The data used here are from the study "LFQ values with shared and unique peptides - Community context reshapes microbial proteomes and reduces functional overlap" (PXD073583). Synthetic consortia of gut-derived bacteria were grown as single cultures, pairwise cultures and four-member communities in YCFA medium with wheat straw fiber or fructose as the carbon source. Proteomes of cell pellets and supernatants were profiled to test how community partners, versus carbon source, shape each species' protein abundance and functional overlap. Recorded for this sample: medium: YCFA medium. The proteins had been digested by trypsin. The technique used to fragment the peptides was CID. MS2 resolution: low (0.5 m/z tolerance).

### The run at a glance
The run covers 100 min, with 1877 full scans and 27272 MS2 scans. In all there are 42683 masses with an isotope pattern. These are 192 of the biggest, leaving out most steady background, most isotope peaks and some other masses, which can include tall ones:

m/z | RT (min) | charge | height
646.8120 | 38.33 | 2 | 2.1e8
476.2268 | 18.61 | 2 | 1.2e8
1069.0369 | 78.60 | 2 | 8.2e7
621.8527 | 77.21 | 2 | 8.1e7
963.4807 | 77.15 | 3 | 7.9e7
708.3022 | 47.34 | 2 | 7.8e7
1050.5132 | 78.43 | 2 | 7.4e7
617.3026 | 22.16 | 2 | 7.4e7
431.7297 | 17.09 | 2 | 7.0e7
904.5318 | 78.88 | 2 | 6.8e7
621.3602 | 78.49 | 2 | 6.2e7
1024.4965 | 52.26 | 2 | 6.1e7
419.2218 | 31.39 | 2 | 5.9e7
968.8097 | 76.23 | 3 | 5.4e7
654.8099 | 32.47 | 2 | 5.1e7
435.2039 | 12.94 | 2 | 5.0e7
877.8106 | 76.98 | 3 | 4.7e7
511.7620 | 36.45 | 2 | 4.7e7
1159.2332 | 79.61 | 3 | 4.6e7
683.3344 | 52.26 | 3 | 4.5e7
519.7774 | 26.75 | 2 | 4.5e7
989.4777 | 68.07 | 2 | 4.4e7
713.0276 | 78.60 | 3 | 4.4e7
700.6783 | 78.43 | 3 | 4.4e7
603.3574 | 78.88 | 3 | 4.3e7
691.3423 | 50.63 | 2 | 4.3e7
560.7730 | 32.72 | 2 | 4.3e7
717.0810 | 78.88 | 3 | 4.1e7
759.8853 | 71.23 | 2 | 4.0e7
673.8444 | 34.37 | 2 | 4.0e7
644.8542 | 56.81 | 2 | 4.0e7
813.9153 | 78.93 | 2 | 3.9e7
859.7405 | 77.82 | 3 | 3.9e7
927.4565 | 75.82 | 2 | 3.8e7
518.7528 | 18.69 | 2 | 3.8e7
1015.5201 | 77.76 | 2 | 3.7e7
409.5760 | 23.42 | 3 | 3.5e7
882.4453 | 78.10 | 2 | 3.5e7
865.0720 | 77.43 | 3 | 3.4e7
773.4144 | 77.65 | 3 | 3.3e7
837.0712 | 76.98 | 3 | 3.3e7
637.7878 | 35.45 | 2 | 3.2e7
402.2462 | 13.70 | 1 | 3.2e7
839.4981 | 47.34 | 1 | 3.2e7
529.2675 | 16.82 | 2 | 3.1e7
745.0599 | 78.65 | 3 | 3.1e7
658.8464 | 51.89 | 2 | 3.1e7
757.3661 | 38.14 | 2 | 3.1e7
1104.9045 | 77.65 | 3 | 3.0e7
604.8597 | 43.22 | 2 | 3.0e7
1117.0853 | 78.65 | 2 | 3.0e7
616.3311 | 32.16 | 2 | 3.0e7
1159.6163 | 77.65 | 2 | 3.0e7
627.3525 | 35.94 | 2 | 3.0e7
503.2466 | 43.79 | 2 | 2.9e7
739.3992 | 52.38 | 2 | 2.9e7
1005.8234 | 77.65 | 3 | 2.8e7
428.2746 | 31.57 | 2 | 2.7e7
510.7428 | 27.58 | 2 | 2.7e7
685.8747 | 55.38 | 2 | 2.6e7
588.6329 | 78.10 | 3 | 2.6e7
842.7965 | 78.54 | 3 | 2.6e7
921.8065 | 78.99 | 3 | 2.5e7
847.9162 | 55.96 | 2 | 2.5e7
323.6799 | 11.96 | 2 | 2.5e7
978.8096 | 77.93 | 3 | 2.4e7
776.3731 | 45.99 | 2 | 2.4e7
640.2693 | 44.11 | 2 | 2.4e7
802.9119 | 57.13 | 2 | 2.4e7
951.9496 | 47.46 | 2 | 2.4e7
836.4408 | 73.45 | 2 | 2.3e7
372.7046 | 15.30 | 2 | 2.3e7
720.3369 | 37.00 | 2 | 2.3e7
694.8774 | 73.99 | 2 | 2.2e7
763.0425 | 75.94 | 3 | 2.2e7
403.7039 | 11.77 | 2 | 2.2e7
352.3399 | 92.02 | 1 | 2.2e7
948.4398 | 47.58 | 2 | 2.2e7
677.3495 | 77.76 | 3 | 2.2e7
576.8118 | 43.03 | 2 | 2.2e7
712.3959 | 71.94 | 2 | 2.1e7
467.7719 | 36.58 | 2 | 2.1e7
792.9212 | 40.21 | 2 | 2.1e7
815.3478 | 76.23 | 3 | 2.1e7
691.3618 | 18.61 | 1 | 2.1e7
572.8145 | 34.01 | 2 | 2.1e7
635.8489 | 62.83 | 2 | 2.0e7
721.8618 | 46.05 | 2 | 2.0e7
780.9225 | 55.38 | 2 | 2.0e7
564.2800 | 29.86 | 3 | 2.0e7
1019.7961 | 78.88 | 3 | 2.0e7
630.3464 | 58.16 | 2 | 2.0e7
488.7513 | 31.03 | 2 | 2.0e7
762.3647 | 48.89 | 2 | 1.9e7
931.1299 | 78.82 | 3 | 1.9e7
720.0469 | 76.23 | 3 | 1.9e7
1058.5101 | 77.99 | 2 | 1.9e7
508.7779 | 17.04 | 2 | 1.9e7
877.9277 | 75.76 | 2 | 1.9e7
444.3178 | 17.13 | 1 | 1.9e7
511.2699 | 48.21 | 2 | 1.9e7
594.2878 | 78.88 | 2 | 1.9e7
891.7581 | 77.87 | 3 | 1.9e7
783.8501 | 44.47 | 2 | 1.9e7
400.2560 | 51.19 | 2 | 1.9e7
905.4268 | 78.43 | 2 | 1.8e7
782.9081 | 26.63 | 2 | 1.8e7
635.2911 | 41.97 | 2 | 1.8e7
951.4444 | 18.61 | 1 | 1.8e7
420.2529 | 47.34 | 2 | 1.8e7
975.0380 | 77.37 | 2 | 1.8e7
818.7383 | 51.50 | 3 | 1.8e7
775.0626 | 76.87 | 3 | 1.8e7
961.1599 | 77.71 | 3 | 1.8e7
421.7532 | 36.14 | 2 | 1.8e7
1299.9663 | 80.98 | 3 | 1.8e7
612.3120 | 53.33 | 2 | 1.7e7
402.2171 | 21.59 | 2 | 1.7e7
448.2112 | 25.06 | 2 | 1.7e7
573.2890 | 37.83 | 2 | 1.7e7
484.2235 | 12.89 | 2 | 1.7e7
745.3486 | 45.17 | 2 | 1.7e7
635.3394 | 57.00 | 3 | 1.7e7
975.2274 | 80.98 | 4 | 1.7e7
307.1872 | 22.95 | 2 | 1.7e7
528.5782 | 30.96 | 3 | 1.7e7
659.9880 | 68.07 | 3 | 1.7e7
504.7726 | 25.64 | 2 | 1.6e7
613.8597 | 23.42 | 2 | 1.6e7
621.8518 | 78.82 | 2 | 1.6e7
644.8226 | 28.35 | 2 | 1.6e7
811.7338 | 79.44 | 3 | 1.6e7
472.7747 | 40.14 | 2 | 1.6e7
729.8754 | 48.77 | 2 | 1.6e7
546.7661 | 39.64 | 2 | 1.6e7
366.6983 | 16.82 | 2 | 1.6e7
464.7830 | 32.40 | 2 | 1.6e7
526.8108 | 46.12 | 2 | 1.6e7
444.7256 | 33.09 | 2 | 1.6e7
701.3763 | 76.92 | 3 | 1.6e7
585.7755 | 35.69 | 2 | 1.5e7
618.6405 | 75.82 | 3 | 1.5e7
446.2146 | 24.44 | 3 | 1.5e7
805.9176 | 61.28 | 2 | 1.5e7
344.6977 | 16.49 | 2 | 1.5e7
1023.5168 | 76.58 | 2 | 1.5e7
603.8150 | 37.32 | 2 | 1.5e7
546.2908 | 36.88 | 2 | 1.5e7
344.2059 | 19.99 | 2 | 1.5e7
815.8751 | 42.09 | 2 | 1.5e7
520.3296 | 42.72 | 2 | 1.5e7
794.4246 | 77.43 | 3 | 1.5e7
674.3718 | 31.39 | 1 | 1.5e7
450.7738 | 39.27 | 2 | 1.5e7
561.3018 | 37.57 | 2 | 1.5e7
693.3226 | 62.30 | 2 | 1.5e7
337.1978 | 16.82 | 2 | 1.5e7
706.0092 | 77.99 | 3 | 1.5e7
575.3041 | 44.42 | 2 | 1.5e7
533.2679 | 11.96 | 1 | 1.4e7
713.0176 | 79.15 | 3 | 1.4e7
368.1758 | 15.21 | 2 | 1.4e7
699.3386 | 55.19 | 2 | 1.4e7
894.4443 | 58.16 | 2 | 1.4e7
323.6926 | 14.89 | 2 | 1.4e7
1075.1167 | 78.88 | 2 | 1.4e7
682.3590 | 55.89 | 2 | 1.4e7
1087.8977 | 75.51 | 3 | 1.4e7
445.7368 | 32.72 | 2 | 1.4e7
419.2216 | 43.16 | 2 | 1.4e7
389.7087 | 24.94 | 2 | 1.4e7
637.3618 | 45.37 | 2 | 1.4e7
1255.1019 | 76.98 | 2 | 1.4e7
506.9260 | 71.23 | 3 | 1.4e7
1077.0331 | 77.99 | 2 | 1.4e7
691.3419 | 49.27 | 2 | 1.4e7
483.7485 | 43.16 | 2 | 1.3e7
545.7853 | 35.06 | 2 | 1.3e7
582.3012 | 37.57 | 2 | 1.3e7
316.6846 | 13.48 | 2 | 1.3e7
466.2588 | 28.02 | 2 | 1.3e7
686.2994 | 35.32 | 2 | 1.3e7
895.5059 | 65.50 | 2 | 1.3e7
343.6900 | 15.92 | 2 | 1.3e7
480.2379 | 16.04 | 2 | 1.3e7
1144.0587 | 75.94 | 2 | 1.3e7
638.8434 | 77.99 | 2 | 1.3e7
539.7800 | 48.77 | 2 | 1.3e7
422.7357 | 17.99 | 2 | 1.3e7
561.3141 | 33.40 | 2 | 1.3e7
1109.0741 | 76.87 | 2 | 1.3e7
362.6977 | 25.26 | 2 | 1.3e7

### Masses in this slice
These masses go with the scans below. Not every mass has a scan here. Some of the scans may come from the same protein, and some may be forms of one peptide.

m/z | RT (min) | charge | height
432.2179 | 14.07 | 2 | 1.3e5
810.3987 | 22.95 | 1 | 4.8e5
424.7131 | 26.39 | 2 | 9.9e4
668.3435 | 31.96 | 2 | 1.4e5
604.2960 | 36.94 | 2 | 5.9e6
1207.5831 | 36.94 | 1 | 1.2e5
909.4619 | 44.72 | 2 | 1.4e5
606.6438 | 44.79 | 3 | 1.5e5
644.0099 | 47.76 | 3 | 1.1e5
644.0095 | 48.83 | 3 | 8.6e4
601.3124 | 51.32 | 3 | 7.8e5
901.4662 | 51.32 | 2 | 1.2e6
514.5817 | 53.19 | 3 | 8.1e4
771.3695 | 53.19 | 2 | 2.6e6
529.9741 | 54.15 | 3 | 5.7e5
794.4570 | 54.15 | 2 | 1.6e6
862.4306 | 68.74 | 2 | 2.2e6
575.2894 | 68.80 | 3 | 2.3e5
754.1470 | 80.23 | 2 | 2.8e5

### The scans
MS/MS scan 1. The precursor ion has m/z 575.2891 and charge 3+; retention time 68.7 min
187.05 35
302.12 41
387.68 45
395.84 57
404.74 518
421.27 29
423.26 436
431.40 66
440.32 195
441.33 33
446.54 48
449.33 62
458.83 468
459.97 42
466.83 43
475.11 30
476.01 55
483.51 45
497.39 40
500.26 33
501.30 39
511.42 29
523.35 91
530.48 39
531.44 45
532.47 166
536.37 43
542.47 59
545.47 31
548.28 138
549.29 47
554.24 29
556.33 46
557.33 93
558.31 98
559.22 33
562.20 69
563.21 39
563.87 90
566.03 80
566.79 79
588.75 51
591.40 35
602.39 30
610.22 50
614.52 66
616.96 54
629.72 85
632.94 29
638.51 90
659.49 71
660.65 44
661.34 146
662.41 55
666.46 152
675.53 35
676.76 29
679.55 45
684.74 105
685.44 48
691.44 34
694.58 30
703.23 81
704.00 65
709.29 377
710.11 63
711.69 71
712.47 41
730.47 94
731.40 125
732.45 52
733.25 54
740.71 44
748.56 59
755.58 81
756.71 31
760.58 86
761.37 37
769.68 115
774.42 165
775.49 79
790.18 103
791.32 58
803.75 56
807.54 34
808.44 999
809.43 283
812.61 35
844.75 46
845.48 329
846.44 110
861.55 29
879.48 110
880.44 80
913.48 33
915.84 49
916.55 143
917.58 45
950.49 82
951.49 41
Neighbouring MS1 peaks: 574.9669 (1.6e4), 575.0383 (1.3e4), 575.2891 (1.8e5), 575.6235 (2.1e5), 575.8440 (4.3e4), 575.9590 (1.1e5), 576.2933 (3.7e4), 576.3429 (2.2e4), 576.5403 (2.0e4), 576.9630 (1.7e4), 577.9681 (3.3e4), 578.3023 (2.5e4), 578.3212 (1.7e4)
Fragment ions: [(808.44, "y7"), (404.74, "y7++"), (879.48, "y8"), (440.32, "y8++"), (950.49, "y9"), (532.47, "y10++"), (638.51, "y12++"), (769.68, "y14++"), (187.05, "b2"), (302.12, "b3"), (548.28, "b5"), (661.34, "b6"), (774.42, "b7"), (845.48, "b8"), (423.26, "b8++"), (916.55, "b9"), (458.83, "b9++"), (523.35, "y10-H2O++"), (760.58, "y14-H2O++"), (549.29, "b5 M+1"), (662.41, "b6 M+1"), (775.49, "b7 M+1"), (809.43, "y7 M+1"), (846.44, "b8 M+1"), (880.44, "y8 M+1"), (917.58, "b9 M+1"), (951.49, "y9 M+1")]
Hits:
1) DADFVIIAAPTNYDAK, 99%
From: UDP-glucose 6-dehydrogenase (SAMN02745229_01581, A0A1M5YMF6, Butyrivibrio fibrisolvens)

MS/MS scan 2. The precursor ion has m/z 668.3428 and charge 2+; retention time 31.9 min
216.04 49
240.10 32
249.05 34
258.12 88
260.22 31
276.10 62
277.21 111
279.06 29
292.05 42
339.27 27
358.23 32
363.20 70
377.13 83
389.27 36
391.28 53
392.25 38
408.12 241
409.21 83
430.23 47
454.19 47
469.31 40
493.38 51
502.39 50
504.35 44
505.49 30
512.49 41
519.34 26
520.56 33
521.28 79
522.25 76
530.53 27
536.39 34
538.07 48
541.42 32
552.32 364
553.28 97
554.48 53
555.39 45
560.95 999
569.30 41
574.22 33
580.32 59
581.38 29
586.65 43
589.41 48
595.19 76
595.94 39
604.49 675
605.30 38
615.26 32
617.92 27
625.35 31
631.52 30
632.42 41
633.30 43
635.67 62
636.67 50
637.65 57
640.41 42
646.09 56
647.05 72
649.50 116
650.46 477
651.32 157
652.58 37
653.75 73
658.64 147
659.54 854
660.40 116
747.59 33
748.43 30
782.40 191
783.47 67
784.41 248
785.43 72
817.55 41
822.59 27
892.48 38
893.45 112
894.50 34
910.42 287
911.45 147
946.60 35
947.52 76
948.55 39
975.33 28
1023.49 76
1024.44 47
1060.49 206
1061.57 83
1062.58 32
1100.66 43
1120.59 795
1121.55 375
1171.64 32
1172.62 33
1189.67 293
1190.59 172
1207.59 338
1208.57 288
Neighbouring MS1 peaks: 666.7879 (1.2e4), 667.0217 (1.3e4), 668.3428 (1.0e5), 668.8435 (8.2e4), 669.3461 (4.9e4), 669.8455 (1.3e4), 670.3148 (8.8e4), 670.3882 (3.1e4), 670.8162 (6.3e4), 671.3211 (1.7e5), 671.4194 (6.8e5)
Fragment ions: [(276.10, "y2"), (389.27, "y3"), (552.32, "y4"), (782.40, "y6"), (910.42, "y7"), (1023.49, "y8"), (1120.59, "y9"), (560.95, "y9++"), (1207.59, "y10"), (604.49, "y10++"), (784.41, "b7"), (947.52, "b8"), (1060.49, "b9"), (1189.67, "b10"), (258.12, "y2-H2O"), (892.48, "y7-H2O"), (893.45, "y7-NH3"), (536.39, "b5-H2O"), (1171.64, "b10-H2O"), (1172.62, "b10-NH3"), (659.54, "precursor-H2O++"), (553.28, "y4 M+1"), (783.47, "y6 M+1"), (785.43, "b7 M+1"), (894.50, "y7-NH3 M+1"), (911.45, "y7 M+1"), (948.55, "b8 M+1"), (1024.44, "y8 M+1"), (1061.57, "b9 M+1"), (1121.55, "y9 M+1"), (1208.57, "y10 M+1")]
Hits:
1) KSPIQDDYIEK, 99%
From: UDP-glucose 6-dehydrogenase (SAMN02745229_01581, A0A1M5YMF6, Butyrivibrio fibrisolvens)

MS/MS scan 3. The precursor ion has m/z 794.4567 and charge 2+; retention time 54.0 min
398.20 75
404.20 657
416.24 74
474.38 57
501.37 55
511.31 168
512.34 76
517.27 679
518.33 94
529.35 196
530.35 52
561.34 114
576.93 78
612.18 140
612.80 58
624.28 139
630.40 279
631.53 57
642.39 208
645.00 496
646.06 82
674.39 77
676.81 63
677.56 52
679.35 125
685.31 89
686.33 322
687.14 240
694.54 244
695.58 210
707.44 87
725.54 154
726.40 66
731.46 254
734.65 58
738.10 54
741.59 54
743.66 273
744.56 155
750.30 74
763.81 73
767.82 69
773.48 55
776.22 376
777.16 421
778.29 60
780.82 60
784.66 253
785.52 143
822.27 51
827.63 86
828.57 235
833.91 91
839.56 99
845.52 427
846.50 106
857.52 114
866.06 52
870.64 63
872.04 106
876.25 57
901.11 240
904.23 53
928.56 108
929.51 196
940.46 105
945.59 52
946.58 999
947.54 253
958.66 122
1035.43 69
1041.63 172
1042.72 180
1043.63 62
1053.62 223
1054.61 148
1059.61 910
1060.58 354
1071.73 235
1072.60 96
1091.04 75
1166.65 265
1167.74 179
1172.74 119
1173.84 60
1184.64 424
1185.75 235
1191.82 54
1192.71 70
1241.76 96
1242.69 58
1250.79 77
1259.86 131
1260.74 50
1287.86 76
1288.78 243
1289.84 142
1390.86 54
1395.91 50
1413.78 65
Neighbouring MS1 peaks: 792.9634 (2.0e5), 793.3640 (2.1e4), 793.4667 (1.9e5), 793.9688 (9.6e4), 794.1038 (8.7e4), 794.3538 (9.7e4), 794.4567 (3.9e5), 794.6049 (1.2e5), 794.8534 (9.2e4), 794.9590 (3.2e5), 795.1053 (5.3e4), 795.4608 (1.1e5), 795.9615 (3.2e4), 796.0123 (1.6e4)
Fragment ions: [(404.20, "y3"), (517.27, "y4"), (630.40, "y5"), (731.46, "y6"), (845.52, "y7"), (946.58, "y8"), (1059.61, "y9"), (1172.74, "y10"), (1259.86, "y11"), (694.54, "y12++"), (738.10, "y13++"), (416.24, "b4"), (529.35, "b5"), (642.39, "b6"), (857.52, "b8"), (958.66, "b9"), (1071.73, "b10"), (1184.64, "b11"), (1413.78, "b13"), (928.56, "y8-H2O"), (929.51, "y8-NH3"), (1041.63, "y9-H2O"), (1241.76, "y11-H2O"), (398.20, "b4-H2O"), (511.31, "b5-H2O"), (839.56, "b8-H2O"), (940.46, "b9-H2O"), (1053.62, "b10-H2O"), (1166.65, "b11-H2O"), (1395.91, "b13-H2O"), (501.37, "a5"), (518.33, "y4 M+1"), (631.53, "y5 M+1"), (846.50, "y7 M+1"), (947.54, "y8 M+1"), (1060.58, "y9 M+1"), (1072.60, "b10 M+1"), (1167.74, "b11-H2O M+1"), (1173.84, "y10 M+1"), (1185.75, "b11 M+1"), (1260.74, "y11 M+1")]
Hits:
1) ISQSLLTNTIITQR, 99%
From: UDP-glucose 6-dehydrogenase (SAMN02745229_01581, A0A1M5YMF6, Butyrivibrio fibrisolvens)

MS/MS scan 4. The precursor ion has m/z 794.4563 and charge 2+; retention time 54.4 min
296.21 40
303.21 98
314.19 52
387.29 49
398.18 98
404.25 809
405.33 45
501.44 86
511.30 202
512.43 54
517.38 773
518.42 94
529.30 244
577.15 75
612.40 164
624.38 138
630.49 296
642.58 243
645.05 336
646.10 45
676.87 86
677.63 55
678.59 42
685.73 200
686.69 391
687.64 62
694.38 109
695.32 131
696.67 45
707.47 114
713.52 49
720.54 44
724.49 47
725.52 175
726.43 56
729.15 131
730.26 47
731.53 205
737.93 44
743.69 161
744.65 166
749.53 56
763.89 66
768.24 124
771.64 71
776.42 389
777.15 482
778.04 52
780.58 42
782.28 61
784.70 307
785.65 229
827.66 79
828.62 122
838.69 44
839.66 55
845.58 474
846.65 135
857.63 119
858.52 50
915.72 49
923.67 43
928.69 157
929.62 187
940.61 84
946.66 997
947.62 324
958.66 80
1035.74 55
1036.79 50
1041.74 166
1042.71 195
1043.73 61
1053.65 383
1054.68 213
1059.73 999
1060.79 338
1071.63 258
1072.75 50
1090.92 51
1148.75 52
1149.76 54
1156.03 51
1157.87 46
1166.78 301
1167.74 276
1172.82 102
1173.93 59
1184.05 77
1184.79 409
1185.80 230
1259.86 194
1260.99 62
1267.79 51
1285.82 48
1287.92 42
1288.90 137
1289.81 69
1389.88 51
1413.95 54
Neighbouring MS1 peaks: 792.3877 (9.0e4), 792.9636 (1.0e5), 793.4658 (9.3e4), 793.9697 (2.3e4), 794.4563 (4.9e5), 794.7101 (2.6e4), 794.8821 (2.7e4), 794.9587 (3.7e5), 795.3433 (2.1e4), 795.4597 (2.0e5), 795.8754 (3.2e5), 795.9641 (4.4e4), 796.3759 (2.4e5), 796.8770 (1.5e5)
Same precursor as scan 3 and at about the same time. The peaks in common include scan 3's y4, y5, y6, y7, y8, y9, y10 and y11.
Fragment ions: [(303.21, "y2"), (404.25, "y3"), (517.38, "y4"), (630.49, "y5"), (731.53, "y6"), (845.58, "y7"), (946.66, "y8"), (1059.73, "y9"), (1172.82, "y10"), (1259.86, "y11"), (529.30, "b5"), (642.58, "b6"), (857.63, "b8"), (958.66, "b9"), (1071.63, "b10"), (1184.79, "b11"), (1285.82, "b12"), (1413.95, "b13"), (387.29, "y3-NH3"), (612.40, "y5-H2O"), (713.52, "y6-H2O"), (827.66, "y7-H2O"), (828.62, "y7-NH3"), (928.69, "y8-H2O"), (929.62, "y8-NH3"), (1041.74, "y9-H2O"), (1042.71, "y9-NH3"), (729.15, "y13-H2O++"), (511.30, "b5-H2O"), (624.38, "b6-H2O"), (725.52, "b7-H2O"), (839.66, "b8-H2O"), (940.61, "b9-H2O"), (1053.65, "b10-H2O"), (1166.78, "b11-H2O"), (1267.79, "b12-H2O"), (501.44, "a5"), (405.33, "y3 M+1"), (518.42, "y4 M+1"), (846.65, "y7 M+1"), (858.52, "b8 M+1"), (947.62, "y8 M+1"), (1060.79, "y9 M+1"), (1072.75, "b10 M+1"), (1173.93, "y10 M+1"), (1185.80, "b11 M+1"), (1260.99, "y11 M+1")]
Hits:
1) ISQSLLTNTIITQR, 99%
From: UDP-glucose 6-dehydrogenase (SAMN02745229_01581, A0A1M5YMF6, Butyrivibrio fibrisolvens)

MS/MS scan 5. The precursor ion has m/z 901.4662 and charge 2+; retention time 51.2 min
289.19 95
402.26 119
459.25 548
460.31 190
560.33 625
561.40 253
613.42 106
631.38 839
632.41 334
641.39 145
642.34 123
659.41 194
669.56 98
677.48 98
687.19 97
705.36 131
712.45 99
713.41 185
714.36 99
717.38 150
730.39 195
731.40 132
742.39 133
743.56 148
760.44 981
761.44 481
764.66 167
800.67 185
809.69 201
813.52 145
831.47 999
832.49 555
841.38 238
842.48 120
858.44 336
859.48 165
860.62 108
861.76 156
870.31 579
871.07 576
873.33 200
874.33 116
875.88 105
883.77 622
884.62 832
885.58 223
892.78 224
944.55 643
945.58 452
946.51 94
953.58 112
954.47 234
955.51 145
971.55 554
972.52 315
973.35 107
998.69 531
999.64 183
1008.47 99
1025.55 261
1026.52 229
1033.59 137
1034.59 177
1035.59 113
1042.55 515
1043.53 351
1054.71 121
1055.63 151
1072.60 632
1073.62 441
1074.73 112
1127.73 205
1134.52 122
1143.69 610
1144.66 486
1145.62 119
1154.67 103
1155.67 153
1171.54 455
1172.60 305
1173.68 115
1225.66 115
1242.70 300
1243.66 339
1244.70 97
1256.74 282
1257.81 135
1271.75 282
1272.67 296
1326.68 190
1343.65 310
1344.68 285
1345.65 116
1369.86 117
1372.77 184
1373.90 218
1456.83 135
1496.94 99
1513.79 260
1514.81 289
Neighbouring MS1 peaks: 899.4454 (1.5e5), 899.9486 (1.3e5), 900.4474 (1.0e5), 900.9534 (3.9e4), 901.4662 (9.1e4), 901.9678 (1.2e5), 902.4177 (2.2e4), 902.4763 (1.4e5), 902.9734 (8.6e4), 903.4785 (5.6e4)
Fragment ions: [(289.19, "y2"), (402.26, "y3"), (459.25, "y4"), (560.33, "y5"), (631.38, "y6"), (760.44, "y7"), (831.47, "y8"), (944.55, "y9"), (1072.60, "y10"), (1143.69, "y11"), (1271.75, "y12"), (1372.77, "y13"), (659.41, "b6"), (730.39, "b7"), (858.44, "b8"), (971.55, "b9"), (1042.55, "b10"), (1171.54, "b11"), (1242.70, "b12"), (1343.65, "b13"), (1513.79, "b15"), (742.39, "y7-H2O"), (641.39, "b6-H2O"), (712.45, "b7-H2O"), (713.41, "b7-NH3"), (841.38, "b8-NH3"), (953.58, "b9-H2O"), (954.47, "b9-NH3"), (1025.55, "b10-NH3"), (1154.67, "b11-NH3"), (1225.66, "b12-NH3"), (1326.68, "b13-NH3"), (892.78, "precursor-H2O++"), (460.31, "y4 M+1"), (561.40, "y5 M+1"), (632.41, "y6 M+1"), (714.36, "b7-NH3 M+1"), (761.44, "y7 M+1"), (832.49, "y8 M+1"), (842.48, "b8-NH3 M+1"), (859.48, "b8 M+1"), (945.58, "y9 M+1"), (955.51, "b9-NH3 M+1"), (972.52, "b9 M+1"), (1043.53, "b10 M+1"), (1073.62, "y10 M+1"), (1144.66, "y11 M+1"), (1172.60, "b11 M+1"), (1344.68, "b13 M+1"), (1514.81, "b15 M+1")]
Hits:
1) ALNMTQAQLAEATGINR, 99%
From: UDP-glucose 6-dehydrogenase (SAMN02745229_01581, A0A1M5YMF6, Butyrivibrio fibrisolvens)

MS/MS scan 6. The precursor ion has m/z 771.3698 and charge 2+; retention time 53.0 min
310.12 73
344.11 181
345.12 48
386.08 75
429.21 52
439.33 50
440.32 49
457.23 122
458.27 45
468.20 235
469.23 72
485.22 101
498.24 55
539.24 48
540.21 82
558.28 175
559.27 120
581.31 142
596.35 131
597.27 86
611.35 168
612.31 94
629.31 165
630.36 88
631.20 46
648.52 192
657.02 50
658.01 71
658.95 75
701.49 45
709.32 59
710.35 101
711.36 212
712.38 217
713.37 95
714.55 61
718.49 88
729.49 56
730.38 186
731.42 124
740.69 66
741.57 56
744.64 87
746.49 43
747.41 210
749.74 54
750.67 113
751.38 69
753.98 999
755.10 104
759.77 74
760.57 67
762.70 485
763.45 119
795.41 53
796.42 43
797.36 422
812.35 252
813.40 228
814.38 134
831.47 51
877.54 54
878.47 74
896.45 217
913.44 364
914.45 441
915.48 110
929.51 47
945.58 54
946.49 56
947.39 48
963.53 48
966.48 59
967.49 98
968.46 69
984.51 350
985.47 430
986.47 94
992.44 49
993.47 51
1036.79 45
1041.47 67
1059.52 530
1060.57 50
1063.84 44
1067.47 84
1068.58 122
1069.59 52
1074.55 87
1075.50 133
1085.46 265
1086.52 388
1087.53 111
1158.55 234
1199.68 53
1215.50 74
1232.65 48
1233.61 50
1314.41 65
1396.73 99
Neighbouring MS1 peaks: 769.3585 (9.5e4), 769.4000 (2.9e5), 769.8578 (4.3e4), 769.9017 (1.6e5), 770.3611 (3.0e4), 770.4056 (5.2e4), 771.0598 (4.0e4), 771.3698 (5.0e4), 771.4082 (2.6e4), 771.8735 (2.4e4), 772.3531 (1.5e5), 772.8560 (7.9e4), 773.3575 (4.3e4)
Fragment ions: [(310.12, "y2"), (468.20, "y4"), (539.24, "y5"), (596.35, "y6"), (711.36, "y7"), (812.35, "y8"), (913.44, "y9"), (984.51, "y10"), (1085.46, "y11"), (344.11, "b3"), (457.23, "b4"), (558.28, "b5"), (629.31, "b6"), (730.38, "b7"), (831.47, "b8"), (946.49, "b9"), (1074.55, "b11"), (1232.65, "b13"), (795.41, "y8-NH3"), (896.45, "y9-NH3"), (966.48, "y10-H2O"), (1067.47, "y11-H2O"), (439.33, "b4-H2O"), (540.21, "b5-H2O"), (611.35, "b6-H2O"), (712.38, "b7-H2O"), (985.47, "b10-H2O"), (429.21, "a4"), (762.70, "precursor-H2O++"), (458.27, "b4 M+1"), (469.23, "y4 M+1"), (630.36, "b6 M+1"), (713.37, "b7-H2O M+1"), (986.47, "b10-H2O M+1")]
Hits:
1) DLDLTATTDGASAYK, 99%
From: UDP-glucose 6-dehydrogenase (SAMN02745229_01581, A0A1M5YMF6, Butyrivibrio fibrisolvens)

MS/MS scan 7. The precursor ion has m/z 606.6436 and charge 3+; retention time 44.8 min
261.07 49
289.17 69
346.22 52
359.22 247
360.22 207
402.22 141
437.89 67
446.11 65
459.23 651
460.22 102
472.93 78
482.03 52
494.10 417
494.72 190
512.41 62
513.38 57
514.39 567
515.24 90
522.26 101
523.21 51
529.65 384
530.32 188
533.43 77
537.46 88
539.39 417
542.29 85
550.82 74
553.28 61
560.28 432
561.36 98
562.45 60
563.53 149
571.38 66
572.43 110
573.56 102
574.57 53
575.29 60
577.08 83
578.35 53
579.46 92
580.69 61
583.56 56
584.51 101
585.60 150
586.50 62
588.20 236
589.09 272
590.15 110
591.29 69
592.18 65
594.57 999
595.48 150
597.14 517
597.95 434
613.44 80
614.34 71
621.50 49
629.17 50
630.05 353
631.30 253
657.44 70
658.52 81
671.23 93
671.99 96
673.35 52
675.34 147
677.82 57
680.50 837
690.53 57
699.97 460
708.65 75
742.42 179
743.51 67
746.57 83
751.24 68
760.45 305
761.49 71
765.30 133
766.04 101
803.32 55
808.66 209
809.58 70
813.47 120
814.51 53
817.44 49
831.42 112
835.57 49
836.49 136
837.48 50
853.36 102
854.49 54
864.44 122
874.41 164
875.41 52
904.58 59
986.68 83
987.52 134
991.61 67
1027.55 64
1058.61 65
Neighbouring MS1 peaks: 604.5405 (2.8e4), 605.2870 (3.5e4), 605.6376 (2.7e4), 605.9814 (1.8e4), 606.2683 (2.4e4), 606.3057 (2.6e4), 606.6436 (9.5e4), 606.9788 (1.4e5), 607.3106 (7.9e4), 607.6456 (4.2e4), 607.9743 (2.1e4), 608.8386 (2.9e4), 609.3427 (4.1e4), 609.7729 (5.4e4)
Compared with scan 5, the neutral mass is about 15.99 Da heavier. Recurring here: that scan's y2, y3, y4, y5, y6 and y8. Moved by the same mass: that scan's b6 to 675.34, b8 to 874.41, b9 to 987.52, b10 to 1058.61.
Fragment ions: [(289.17, "y2"), (402.22, "y3"), (459.23, "y4"), (560.28, "y5"), (631.30, "y6"), (831.42, "y8"), (472.93, "y9++"), (572.43, "y11++"), (817.44, "y15++"), (446.11, "b4"), (675.34, "b6"), (874.41, "b8"), (987.52, "b9"), (494.10, "b9++"), (1058.61, "b10"), (529.65, "b10++"), (594.57, "b11++"), (630.05, "b12++"), (680.50, "b13++"), (765.30, "b15++"), (542.29, "y5-H2O"), (699.97, "b14-H2O++"), (760.45, "y7 or y14++"), (813.47, "b16-H2O++ or y8-H2O"), (460.22, "y4 M+1"), (561.36, "y5 M+1"), (875.41, "b8 M+1")]
Hits:
1) ALNM(+15.99)TQAQLAEATGINR, 99%
From: UDP-glucose 6-dehydrogenase (SAMN02745229_01581, A0A1M5YMF6, Butyrivibrio fibrisolvens)

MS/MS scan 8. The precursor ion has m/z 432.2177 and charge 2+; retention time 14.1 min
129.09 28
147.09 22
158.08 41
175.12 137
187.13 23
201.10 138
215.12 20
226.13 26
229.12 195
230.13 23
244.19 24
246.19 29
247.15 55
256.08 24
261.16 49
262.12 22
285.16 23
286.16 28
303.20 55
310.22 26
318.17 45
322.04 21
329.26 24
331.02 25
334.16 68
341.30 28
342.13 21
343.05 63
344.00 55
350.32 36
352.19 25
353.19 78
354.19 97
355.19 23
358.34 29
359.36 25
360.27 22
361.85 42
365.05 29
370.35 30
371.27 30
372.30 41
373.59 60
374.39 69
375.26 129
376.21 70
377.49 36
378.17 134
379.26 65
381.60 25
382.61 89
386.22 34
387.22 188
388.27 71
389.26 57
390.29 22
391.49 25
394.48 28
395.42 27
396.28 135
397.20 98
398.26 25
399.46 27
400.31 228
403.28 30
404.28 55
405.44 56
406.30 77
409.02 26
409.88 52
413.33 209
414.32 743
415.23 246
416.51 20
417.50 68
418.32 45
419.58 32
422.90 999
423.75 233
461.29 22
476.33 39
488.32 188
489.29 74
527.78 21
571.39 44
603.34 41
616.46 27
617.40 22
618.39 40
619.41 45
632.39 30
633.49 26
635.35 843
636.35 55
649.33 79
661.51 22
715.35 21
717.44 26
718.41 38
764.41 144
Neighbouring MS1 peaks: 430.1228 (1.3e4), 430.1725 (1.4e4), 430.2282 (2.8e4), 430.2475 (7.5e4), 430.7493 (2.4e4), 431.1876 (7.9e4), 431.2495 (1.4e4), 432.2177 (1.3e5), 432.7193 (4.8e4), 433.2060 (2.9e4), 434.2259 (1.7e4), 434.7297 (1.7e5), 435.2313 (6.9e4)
Fragment ions: [(147.09, "y1"), (261.16, "y2"), (375.26, "y3"), (488.32, "y4"), (635.35, "y5"), (764.41, "y6"), (229.12, "b2"), (603.34, "b5"), (717.44, "b6"), (201.10, "a2"), (422.90, "precursor-H2O++"), (636.35, "y5 M+1")]
Hits:
1) VEM(+15.99)LNNK, 99%
From: UDP-glucose 6-dehydrogenase (SAMN02745229_01581, A0A1M5YMF6, Butyrivibrio fibrisolvens)

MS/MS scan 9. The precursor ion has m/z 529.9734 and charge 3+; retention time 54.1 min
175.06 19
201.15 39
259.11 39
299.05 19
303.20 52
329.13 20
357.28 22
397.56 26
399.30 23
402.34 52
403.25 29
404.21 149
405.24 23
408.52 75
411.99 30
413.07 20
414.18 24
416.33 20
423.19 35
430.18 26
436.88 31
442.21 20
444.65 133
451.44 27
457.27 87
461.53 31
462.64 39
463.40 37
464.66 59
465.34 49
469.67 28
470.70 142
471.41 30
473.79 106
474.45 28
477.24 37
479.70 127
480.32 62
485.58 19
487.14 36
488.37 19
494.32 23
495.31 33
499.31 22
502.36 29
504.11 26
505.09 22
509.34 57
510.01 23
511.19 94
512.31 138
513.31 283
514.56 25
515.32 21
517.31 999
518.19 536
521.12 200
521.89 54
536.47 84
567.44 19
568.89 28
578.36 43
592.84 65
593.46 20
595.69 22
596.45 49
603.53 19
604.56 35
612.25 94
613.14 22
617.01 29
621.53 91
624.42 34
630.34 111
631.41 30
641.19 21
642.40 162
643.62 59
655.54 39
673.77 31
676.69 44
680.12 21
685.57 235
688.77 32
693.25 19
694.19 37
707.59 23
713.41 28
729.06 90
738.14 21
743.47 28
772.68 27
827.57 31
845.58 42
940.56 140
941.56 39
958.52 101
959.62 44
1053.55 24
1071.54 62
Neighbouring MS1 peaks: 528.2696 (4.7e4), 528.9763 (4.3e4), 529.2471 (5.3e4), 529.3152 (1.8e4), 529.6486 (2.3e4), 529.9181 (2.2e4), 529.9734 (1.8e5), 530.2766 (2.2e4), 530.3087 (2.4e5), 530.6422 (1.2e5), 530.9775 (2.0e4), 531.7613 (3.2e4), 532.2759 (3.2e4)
Same neutral mass as scan 4, at another charge and at about the same time. The peaks in common include scan 4's b6, b9, b10, y2, y3 and y4.
Fragment ions: [(303.20, "y2"), (404.21, "y3"), (517.31, "y4"), (473.79, "y8++"), (201.15, "b2"), (329.13, "b3"), (642.40, "b6"), (743.47, "b7"), (958.52, "b9"), (479.70, "b9++"), (1071.54, "b10"), (536.47, "b10++"), (499.31, "y4-H2O"), (713.41, "y6-H2O"), (621.53, "y11-H2O++"), (685.57, "y12-H2O++"), (729.06, "y13-H2O++"), (511.19, "b5-H2O"), (512.31, "b5-NH3"), (940.56, "b9-H2O"), (470.70, "b9-H2O++"), (630.34, "y5 or y11++"), (405.24, "y3 M+1"), (941.56, "b9-H2O M+1"), (959.62, "b9 M+1")]
Hits:
1) ISQSLLTNTIITQR, 99%
From: UDP-glucose 6-dehydrogenase (SAMN02745229_01581, A0A1M5YMF6, Butyrivibrio fibrisolvens)

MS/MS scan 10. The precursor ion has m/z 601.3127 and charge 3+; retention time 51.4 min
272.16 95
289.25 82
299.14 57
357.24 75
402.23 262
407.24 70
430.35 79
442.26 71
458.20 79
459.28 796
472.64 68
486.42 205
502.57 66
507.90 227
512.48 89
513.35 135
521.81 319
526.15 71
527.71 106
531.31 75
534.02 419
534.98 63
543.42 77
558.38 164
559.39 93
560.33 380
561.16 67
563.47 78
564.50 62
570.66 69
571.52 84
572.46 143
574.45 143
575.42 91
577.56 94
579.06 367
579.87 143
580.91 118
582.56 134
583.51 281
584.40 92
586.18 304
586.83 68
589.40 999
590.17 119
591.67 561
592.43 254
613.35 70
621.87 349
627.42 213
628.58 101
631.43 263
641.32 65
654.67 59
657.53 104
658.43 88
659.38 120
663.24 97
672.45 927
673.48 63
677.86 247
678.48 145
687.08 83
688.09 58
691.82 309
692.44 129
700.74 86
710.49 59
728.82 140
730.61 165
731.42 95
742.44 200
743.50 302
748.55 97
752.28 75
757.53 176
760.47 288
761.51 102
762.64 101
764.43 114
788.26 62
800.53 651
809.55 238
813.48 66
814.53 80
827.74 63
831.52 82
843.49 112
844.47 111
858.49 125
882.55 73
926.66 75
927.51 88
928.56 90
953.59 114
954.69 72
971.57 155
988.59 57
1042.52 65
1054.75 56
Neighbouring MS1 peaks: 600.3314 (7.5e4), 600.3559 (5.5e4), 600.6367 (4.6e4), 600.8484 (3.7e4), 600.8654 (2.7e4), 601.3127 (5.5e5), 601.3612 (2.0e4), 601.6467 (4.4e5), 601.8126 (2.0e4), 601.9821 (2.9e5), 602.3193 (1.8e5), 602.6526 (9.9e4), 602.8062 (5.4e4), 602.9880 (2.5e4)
Same neutral mass as scan 5, at another charge and at about the same time. The peaks in common include that scan's b10, y2, y3, y4, y5, y6, y7 and y8.
Fragment ions: [(289.25, "y2"), (402.23, "y3"), (459.28, "y4"), (560.33, "y5"), (631.43, "y6"), (760.47, "y7"), (831.52, "y8"), (572.46, "y11++"), (687.08, "y13++"), (809.55, "y15++"), (299.14, "b3"), (531.31, "b5"), (659.38, "b6"), (858.49, "b8"), (971.57, "b9"), (486.42, "b9++"), (1042.52, "b10"), (521.81, "b10++"), (586.18, "b11++"), (621.87, "b12++"), (672.45, "b13++"), (757.53, "b15++"), (814.53, "b16++"), (272.16, "y2-NH3"), (442.26, "y4-NH3"), (742.44, "y7-H2O"), (813.48, "y8-H2O"), (927.51, "y9-NH3"), (641.32, "b6-H2O"), (691.82, "b14-H2O++"), (748.55, "b15-H2O++"), (561.16, "y5 M+1"), (761.51, "y7 M+1")]
Hits:
1) ALNMTQAQLAEATGINR, 99%
From: UDP-glucose 6-dehydrogenase (SAMN02745229_01581, A0A1M5YMF6, Butyrivibrio fibrisolvens)

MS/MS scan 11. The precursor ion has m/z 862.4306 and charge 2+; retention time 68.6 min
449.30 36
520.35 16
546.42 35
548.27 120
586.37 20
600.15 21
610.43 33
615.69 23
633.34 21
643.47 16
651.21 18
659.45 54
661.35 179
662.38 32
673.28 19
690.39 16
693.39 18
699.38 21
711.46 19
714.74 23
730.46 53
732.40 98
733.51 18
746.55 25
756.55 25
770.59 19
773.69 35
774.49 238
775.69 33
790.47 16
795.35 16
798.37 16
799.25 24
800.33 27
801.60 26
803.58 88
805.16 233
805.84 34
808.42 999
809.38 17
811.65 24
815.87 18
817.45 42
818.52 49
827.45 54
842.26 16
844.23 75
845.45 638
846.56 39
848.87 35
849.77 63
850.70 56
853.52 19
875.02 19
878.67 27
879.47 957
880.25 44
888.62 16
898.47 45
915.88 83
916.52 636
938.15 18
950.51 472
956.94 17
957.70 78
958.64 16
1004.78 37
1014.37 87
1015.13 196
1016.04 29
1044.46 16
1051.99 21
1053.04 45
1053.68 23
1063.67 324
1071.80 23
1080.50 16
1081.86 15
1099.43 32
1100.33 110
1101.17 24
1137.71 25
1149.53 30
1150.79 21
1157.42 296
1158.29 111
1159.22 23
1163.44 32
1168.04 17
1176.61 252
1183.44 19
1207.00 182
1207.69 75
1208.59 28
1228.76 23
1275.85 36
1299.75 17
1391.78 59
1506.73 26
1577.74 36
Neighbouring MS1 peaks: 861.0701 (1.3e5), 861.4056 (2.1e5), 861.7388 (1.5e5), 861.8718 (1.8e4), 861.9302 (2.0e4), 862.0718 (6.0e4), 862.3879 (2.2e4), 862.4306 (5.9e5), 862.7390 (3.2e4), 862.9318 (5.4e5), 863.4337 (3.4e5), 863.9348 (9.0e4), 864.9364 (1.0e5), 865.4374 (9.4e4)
Same neutral mass as scan 1, at another charge and at about the same time. The peaks in common include scan 1's b5, b6, b7, b8, b9, y7, y8 and y9.
Fragment ions: [(610.43, "y5"), (808.42, "y7"), (879.47, "y8"), (950.51, "y9"), (1063.67, "y10"), (1176.61, "y11"), (1275.85, "y12"), (805.16, "y15++"), (449.30, "b4"), (548.27, "b5"), (661.35, "b6"), (774.49, "b7"), (845.45, "b8"), (916.52, "b9"), (1228.76, "b12"), (1391.78, "b13"), (1506.73, "b14"), (1577.74, "b15"), (756.55, "b7-H2O"), (827.45, "b8-H2O"), (898.47, "b9-H2O"), (633.34, "a6"), (746.55, "a7"), (817.45, "a8"), (662.38, "b6 M+1"), (775.69, "b7 M+1"), (809.38, "y7 M+1"), (846.56, "b8 M+1")]
Hits:
1) DADFVIIAAPTNYDAK, 99%
From: UDP-glucose 6-dehydrogenase (SAMN02745229_01581, A0A1M5YMF6, Butyrivibrio fibrisolvens)

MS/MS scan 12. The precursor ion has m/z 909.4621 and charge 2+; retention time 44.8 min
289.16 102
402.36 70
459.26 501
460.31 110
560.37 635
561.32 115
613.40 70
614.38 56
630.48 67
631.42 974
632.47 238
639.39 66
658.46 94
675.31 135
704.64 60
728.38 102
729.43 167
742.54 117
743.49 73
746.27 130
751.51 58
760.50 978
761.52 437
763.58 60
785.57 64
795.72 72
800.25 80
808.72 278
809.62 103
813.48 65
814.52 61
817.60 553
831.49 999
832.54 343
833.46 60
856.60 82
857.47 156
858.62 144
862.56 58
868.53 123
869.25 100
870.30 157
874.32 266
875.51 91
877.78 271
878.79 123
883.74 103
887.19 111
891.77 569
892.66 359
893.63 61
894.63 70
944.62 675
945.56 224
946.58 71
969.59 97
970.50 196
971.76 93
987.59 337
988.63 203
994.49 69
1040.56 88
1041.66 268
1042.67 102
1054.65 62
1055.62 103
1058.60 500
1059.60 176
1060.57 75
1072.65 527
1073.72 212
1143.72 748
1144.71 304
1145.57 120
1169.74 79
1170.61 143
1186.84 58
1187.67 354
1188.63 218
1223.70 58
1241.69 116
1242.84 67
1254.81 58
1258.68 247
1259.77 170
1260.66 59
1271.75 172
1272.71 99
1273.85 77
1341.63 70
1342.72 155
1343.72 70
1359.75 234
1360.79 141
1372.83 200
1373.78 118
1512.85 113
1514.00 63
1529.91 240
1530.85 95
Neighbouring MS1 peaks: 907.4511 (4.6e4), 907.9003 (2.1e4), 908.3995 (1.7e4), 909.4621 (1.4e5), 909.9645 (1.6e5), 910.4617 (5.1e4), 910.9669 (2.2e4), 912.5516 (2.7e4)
The same neutral mass as scan 7, at another charge and at about the same time. The peaks in common include scan 7's b10, y2, y3, y4, y5, y6, y8 and y15++.
Fragment ions: [(289.16, "y2"), (402.36, "y3"), (459.26, "y4"), (560.37, "y5"), (631.42, "y6"), (760.50, "y7"), (831.49, "y8"), (944.62, "y9"), (1072.65, "y10"), (1143.72, "y11"), (1271.75, "y12"), (1372.83, "y13"), (817.60, "y15++"), (675.31, "b6"), (746.27, "b7"), (987.59, "b9"), (1058.60, "b10"), (1187.67, "b11"), (1258.68, "b12"), (1359.75, "b13"), (1529.91, "b15"), (613.40, "y6-H2O"), (742.54, "y7-H2O"), (813.48, "y8-H2O"), (1054.65, "y10-H2O"), (1055.62, "y10-NH3"), (1254.81, "y12-NH3"), (751.51, "y14-H2O++"), (658.46, "b6-NH3"), (728.38, "b7-H2O"), (729.43, "b7-NH3"), (857.47, "b8-NH3"), (969.59, "b9-H2O"), (970.50, "b9-NH3"), (1040.56, "b10-H2O"), (1041.66, "b10-NH3"), (1169.74, "b11-H2O"), (1170.61, "b11-NH3"), (1241.69, "b12-NH3"), (1341.63, "b13-H2O"), (1342.72, "b13-NH3"), (1512.85, "b15-NH3"), (874.32, "y16++ or b8"), (460.31, "y4 M+1"), (561.32, "y5 M+1"), (632.47, "y6 M+1"), (761.52, "y7 M+1"), (832.54, "y8 M+1"), (945.56, "y9 M+1"), (988.63, "b9 M+1"), (1042.67, "b10-NH3 M+1"), (1059.60, "b10 M+1"), (1073.72, "y10 M+1"), (1144.71, "y11 M+1"), (1188.63, "b11 M+1"), (1242.84, "b12-NH3 M+1"), (1259.77, "b12 M+1"), (1272.71, "y12 M+1"), (1343.72, "b13-NH3 M+1"), (1360.79, "b13 M+1"), (1373.78, "y13 M+1"), (1514.00, "b15-NH3 M+1"), (1530.85, "b15 M+1")]
Hits:
1) ALNM(+15.99)TQAQLAEATGINR, 99%
From: UDP-glucose 6-dehydrogenase (SAMN02745229_01581, A0A1M5YMF6, Butyrivibrio fibrisolvens)

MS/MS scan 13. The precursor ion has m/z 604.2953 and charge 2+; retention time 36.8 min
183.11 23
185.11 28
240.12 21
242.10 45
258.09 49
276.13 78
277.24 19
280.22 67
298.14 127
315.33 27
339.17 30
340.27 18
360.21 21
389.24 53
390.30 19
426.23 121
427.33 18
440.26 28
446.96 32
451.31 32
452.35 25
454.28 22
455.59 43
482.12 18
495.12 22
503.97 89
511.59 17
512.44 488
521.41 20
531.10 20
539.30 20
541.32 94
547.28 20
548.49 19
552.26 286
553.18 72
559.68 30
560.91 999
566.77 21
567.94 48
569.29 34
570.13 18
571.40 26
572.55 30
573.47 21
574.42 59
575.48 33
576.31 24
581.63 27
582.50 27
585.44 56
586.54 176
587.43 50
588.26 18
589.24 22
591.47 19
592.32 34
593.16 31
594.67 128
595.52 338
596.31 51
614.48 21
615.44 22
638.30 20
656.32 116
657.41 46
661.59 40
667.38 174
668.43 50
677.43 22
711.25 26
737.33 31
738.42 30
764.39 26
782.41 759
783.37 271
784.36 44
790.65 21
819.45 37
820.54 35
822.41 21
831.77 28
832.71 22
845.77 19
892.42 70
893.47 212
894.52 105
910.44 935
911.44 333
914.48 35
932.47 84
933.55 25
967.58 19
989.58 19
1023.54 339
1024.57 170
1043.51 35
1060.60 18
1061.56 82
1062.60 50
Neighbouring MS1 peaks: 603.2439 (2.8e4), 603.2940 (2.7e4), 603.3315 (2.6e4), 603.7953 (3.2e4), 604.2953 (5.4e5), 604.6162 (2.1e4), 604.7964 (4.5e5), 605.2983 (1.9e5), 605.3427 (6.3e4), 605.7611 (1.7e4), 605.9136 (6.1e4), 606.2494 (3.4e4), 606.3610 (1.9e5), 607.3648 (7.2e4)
Compared with scan 2, this peptide measures about 128.10 Da lighter. Shared peaks include that scan's y2, y3, y4, y6, y7, y8 and y9++. Shifted by that mass: that scan's b7 to 656.32 (b6 here), b8 to 819.45 (b7 here), b9 to 932.47 (b8 here), b10 to 1061.56 (b9 here).
Fragment ions: [(276.13, "y2"), (389.24, "y3"), (552.26, "y4"), (667.38, "y5"), (782.41, "y6"), (910.44, "y7"), (1023.54, "y8"), (512.44, "y8++"), (560.91, "y9++"), (185.11, "b2"), (298.14, "b3"), (426.23, "b4"), (541.32, "b5"), (656.32, "b6"), (819.45, "b7"), (932.47, "b8"), (1061.56, "b9"), (764.39, "y6-H2O"), (892.42, "y7-H2O"), (893.47, "y7-NH3"), (280.22, "b3-H2O"), (638.30, "b6-H2O"), (914.48, "b8-H2O"), (1043.51, "b9-H2O"), (595.52, "precursor-H2O++"), (390.30, "y3 M+1"), (427.33, "b4 M+1"), (553.18, "y4 M+1"), (657.41, "b6 M+1"), (668.43, "y5 M+1"), (783.37, "y6 M+1"), (894.52, "y7-NH3 M+1"), (911.44, "y7 M+1"), (933.55, "b8 M+1"), (1024.57, "y8 M+1"), (1062.60, "b9 M+1")]
Hits:
1) SPIQDDYIEK, 99%
From: UDP-glucose 6-dehydrogenase (SAMN02745229_01581, A0A1M5YMF6, Butyrivibrio fibrisolvens)

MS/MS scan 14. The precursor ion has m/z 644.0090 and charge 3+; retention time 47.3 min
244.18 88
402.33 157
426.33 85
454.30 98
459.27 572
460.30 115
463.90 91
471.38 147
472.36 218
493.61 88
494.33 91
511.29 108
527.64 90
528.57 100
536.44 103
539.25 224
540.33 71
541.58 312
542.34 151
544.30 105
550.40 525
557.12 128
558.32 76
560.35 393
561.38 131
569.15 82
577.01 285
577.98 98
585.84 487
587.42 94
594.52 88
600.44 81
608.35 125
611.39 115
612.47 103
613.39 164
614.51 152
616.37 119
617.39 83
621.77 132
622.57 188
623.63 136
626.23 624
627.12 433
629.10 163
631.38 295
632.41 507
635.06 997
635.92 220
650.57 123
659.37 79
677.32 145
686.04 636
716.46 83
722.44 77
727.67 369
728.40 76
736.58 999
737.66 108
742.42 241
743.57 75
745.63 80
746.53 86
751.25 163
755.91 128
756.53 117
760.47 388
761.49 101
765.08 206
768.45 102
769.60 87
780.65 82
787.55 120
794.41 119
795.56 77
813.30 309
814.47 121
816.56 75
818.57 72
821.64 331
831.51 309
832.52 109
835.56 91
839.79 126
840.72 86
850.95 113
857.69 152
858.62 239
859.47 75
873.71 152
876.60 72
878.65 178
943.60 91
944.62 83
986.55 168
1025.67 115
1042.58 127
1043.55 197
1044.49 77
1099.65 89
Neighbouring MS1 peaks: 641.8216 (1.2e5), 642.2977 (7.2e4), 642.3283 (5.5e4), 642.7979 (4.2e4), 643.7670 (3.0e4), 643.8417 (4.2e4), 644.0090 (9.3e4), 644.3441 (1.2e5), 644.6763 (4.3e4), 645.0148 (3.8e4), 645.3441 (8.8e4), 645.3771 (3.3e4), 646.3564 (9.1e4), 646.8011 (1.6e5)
Against scan 5, this peptide measures about 128.09 Da heavier. Recurring here: scan 5's y3, y4, y5, y6, y7 and y8. Moved by the same mass: that scan's b6 to 787.55 (b7 here), b8 to 986.55 (b9 here), b9 to 1099.65 (b10 here).
Fragment ions: [(402.33, "y3"), (459.27, "y4"), (560.35, "y5"), (631.38, "y6"), (760.47, "y7"), (831.51, "y8"), (659.37, "b6"), (787.55, "b7"), (986.55, "b9"), (1099.65, "b10"), (550.40, "b10++"), (585.84, "b11++"), (650.57, "b12++"), (686.04, "b13++"), (736.58, "b14++"), (765.08, "b15++"), (821.64, "b16++"), (878.65, "b17++"), (613.39, "y6-H2O"), (742.42, "y7-H2O"), (541.58, "b10-H2O++"), (727.67, "b14-H2O++"), (460.30, "y4 M+1"), (561.38, "y5 M+1"), (743.57, "y7-H2O M+1"), (761.49, "y7 M+1"), (832.52, "y8 M+1")]
Hits:
1) KALNMTQAQLAEATGINR, 99%
From: UDP-glucose 6-dehydrogenase (SAMN02745229_01581, A0A1M5YMF6, Butyrivibrio fibrisolvens)

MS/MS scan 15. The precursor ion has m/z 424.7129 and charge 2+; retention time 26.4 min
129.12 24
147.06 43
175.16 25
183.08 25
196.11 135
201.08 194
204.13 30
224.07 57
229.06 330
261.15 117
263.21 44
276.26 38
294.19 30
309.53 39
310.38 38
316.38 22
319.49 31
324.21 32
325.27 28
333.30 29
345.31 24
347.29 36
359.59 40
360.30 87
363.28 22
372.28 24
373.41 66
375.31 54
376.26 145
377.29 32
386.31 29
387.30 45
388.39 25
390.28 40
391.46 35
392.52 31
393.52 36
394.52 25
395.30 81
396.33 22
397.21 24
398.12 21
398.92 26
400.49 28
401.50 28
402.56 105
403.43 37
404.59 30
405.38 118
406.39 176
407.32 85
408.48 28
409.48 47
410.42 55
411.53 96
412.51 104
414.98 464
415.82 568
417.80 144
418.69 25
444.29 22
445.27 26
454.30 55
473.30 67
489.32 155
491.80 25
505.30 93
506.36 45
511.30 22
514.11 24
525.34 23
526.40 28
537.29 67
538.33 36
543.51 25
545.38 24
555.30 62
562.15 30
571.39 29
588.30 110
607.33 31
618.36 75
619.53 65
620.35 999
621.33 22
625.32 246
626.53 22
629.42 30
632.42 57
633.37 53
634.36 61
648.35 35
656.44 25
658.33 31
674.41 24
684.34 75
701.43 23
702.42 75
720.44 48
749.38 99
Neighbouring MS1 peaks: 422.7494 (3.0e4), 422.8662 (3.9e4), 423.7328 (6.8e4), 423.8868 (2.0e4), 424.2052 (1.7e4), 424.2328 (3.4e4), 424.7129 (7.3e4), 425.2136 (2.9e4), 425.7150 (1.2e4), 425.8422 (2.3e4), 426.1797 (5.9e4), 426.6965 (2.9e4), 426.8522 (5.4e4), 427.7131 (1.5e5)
Relative to scan 8, this peptide measures about 15.01 Da lighter. Recurring here: that scan's b2, y1 and y2. Shifted by that mass: that scan's b5 to 588.30, b6 to 702.42, y5 to 620.35, y6 to 749.38.
Fragment ions: [(147.06, "y1"), (261.15, "y2"), (376.26, "y3"), (489.32, "y4"), (620.35, "y5"), (749.38, "y6"), (229.06, "b2"), (360.30, "b3"), (473.30, "b4"), (588.30, "b5"), (702.42, "b6"), (129.12, "y1-H2O"), (684.34, "b6-H2O"), (201.08, "a2"), (415.82, "precursor-H2O++"), (377.29, "y3 M+1"), (621.33, "y5 M+1")]
Hits:
1) VEMLN(+0.98)NK, 98%
From: UDP-glucose 6-dehydrogenase (SAMN02745229_01581, A0A1M5YMF6, Butyrivibrio fibrisolvens)

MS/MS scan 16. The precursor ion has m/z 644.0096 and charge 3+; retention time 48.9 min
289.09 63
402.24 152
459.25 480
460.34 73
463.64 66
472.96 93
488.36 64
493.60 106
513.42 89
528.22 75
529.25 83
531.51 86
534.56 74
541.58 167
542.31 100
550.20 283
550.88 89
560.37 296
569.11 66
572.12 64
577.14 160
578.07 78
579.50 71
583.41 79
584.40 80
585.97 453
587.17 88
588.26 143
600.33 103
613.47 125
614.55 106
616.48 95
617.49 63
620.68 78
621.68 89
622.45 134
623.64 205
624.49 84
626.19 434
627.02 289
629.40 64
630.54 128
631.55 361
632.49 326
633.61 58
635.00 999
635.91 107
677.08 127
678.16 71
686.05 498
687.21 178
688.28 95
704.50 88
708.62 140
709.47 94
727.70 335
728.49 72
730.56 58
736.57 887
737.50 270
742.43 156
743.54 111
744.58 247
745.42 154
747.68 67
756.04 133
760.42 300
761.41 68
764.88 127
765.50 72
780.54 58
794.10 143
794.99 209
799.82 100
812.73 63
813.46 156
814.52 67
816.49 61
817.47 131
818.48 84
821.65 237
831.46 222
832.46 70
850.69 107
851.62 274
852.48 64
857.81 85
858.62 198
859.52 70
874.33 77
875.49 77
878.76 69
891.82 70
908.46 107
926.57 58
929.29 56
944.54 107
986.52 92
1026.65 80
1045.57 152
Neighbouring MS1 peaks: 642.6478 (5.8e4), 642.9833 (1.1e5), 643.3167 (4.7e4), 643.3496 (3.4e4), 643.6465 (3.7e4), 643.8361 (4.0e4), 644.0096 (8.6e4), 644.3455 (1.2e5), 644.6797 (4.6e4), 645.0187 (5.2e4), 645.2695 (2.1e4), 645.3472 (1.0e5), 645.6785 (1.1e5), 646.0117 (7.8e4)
The same precursor as scan 14, but 2 min later. Shared peaks include scan 14's b15++, b16++, y3, y4, y5, y6, y7 and y8.
Fragment ions: [(402.24, "y3"), (459.25, "y4"), (560.37, "y5"), (631.55, "y6"), (760.42, "y7"), (831.46, "y8"), (944.54, "y9"), (472.96, "y9++"), (986.52, "b9"), (585.97, "b11++"), (686.05, "b13++"), (736.57, "b14++"), (764.88, "b15++"), (821.65, "b16++"), (542.31, "y5-H2O"), (742.43, "y7-H2O"), (813.46, "y8-H2O"), (926.57, "y9-H2O"), (727.70, "b14-H2O++"), (460.34, "y4 M+1"), (761.41, "y7 M+1"), (832.46, "y8 M+1")]
Hits:
1) KALNMTQAQLAEATGINR, 99%
From: UDP-glucose 6-dehydrogenase (SAMN02745229_01581, A0A1M5YMF6, Butyrivibrio fibrisolvens)

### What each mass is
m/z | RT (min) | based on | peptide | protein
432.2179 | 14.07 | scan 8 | VEM(+15.99)LNNK | UDP-glucose 6-dehydrogenase (A0A1M5YMF6)
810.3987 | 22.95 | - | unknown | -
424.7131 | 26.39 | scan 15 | VEMLN(+0.98)NK | UDP-glucose 6-dehydrogenase (A0A1M5YMF6)
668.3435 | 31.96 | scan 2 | KSPIQDDYIEK | UDP-glucose 6-dehydrogenase (A0A1M5YMF6)
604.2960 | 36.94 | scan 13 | SPIQDDYIEK | UDP-glucose 6-dehydrogenase (A0A1M5YMF6)
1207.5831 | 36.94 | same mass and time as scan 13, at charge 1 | SPIQDDYIEK | UDP-glucose 6-dehydrogenase (A0A1M5YMF6)
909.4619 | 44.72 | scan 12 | ALNM(+15.99)TQAQLAEATGINR | UDP-glucose 6-dehydrogenase (A0A1M5YMF6)
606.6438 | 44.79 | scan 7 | ALNM(+15.99)TQAQLAEATGINR | UDP-glucose 6-dehydrogenase (A0A1M5YMF6)
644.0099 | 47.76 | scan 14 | KALNMTQAQLAEATGINR | UDP-glucose 6-dehydrogenase (A0A1M5YMF6)
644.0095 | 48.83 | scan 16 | KALNMTQAQLAEATGINR | UDP-glucose 6-dehydrogenase (A0A1M5YMF6)
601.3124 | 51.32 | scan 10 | ALNMTQAQLAEATGINR | UDP-glucose 6-dehydrogenase (A0A1M5YMF6)
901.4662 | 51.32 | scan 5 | ALNMTQAQLAEATGINR | UDP-glucose 6-dehydrogenase (A0A1M5YMF6)
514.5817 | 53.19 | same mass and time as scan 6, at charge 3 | DLDLTATTDGASAYK | UDP-glucose 6-dehydrogenase (A0A1M5YMF6)
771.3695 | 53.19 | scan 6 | DLDLTATTDGASAYK | UDP-glucose 6-dehydrogenase (A0A1M5YMF6)
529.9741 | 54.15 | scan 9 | ISQSLLTNTIITQR | UDP-glucose 6-dehydrogenase (A0A1M5YMF6)
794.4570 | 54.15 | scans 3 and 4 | ISQSLLTNTIITQR | UDP-glucose 6-dehydrogenase (A0A1M5YMF6)
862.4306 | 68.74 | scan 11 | DADFVIIAAPTNYDAK | UDP-glucose 6-dehydrogenase (A0A1M5YMF6)
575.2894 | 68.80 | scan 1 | DADFVIIAAPTNYDAK | UDP-glucose 6-dehydrogenase (A0A1M5YMF6)
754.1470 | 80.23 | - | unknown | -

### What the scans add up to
- Scans 1, 2, 3, 4, 5, 6, 7, 8, 9, 10, 11, 12, 13, 14, 15 and 16: 8 peptides of UDP-glucose 6-dehydrogenase (SAMN02745229_01581, A0A1M5YMF6, Butyrivibrio fibrisolvens). These scans cover residues 4-35, 117-134 and 140-170 of its 492 residues.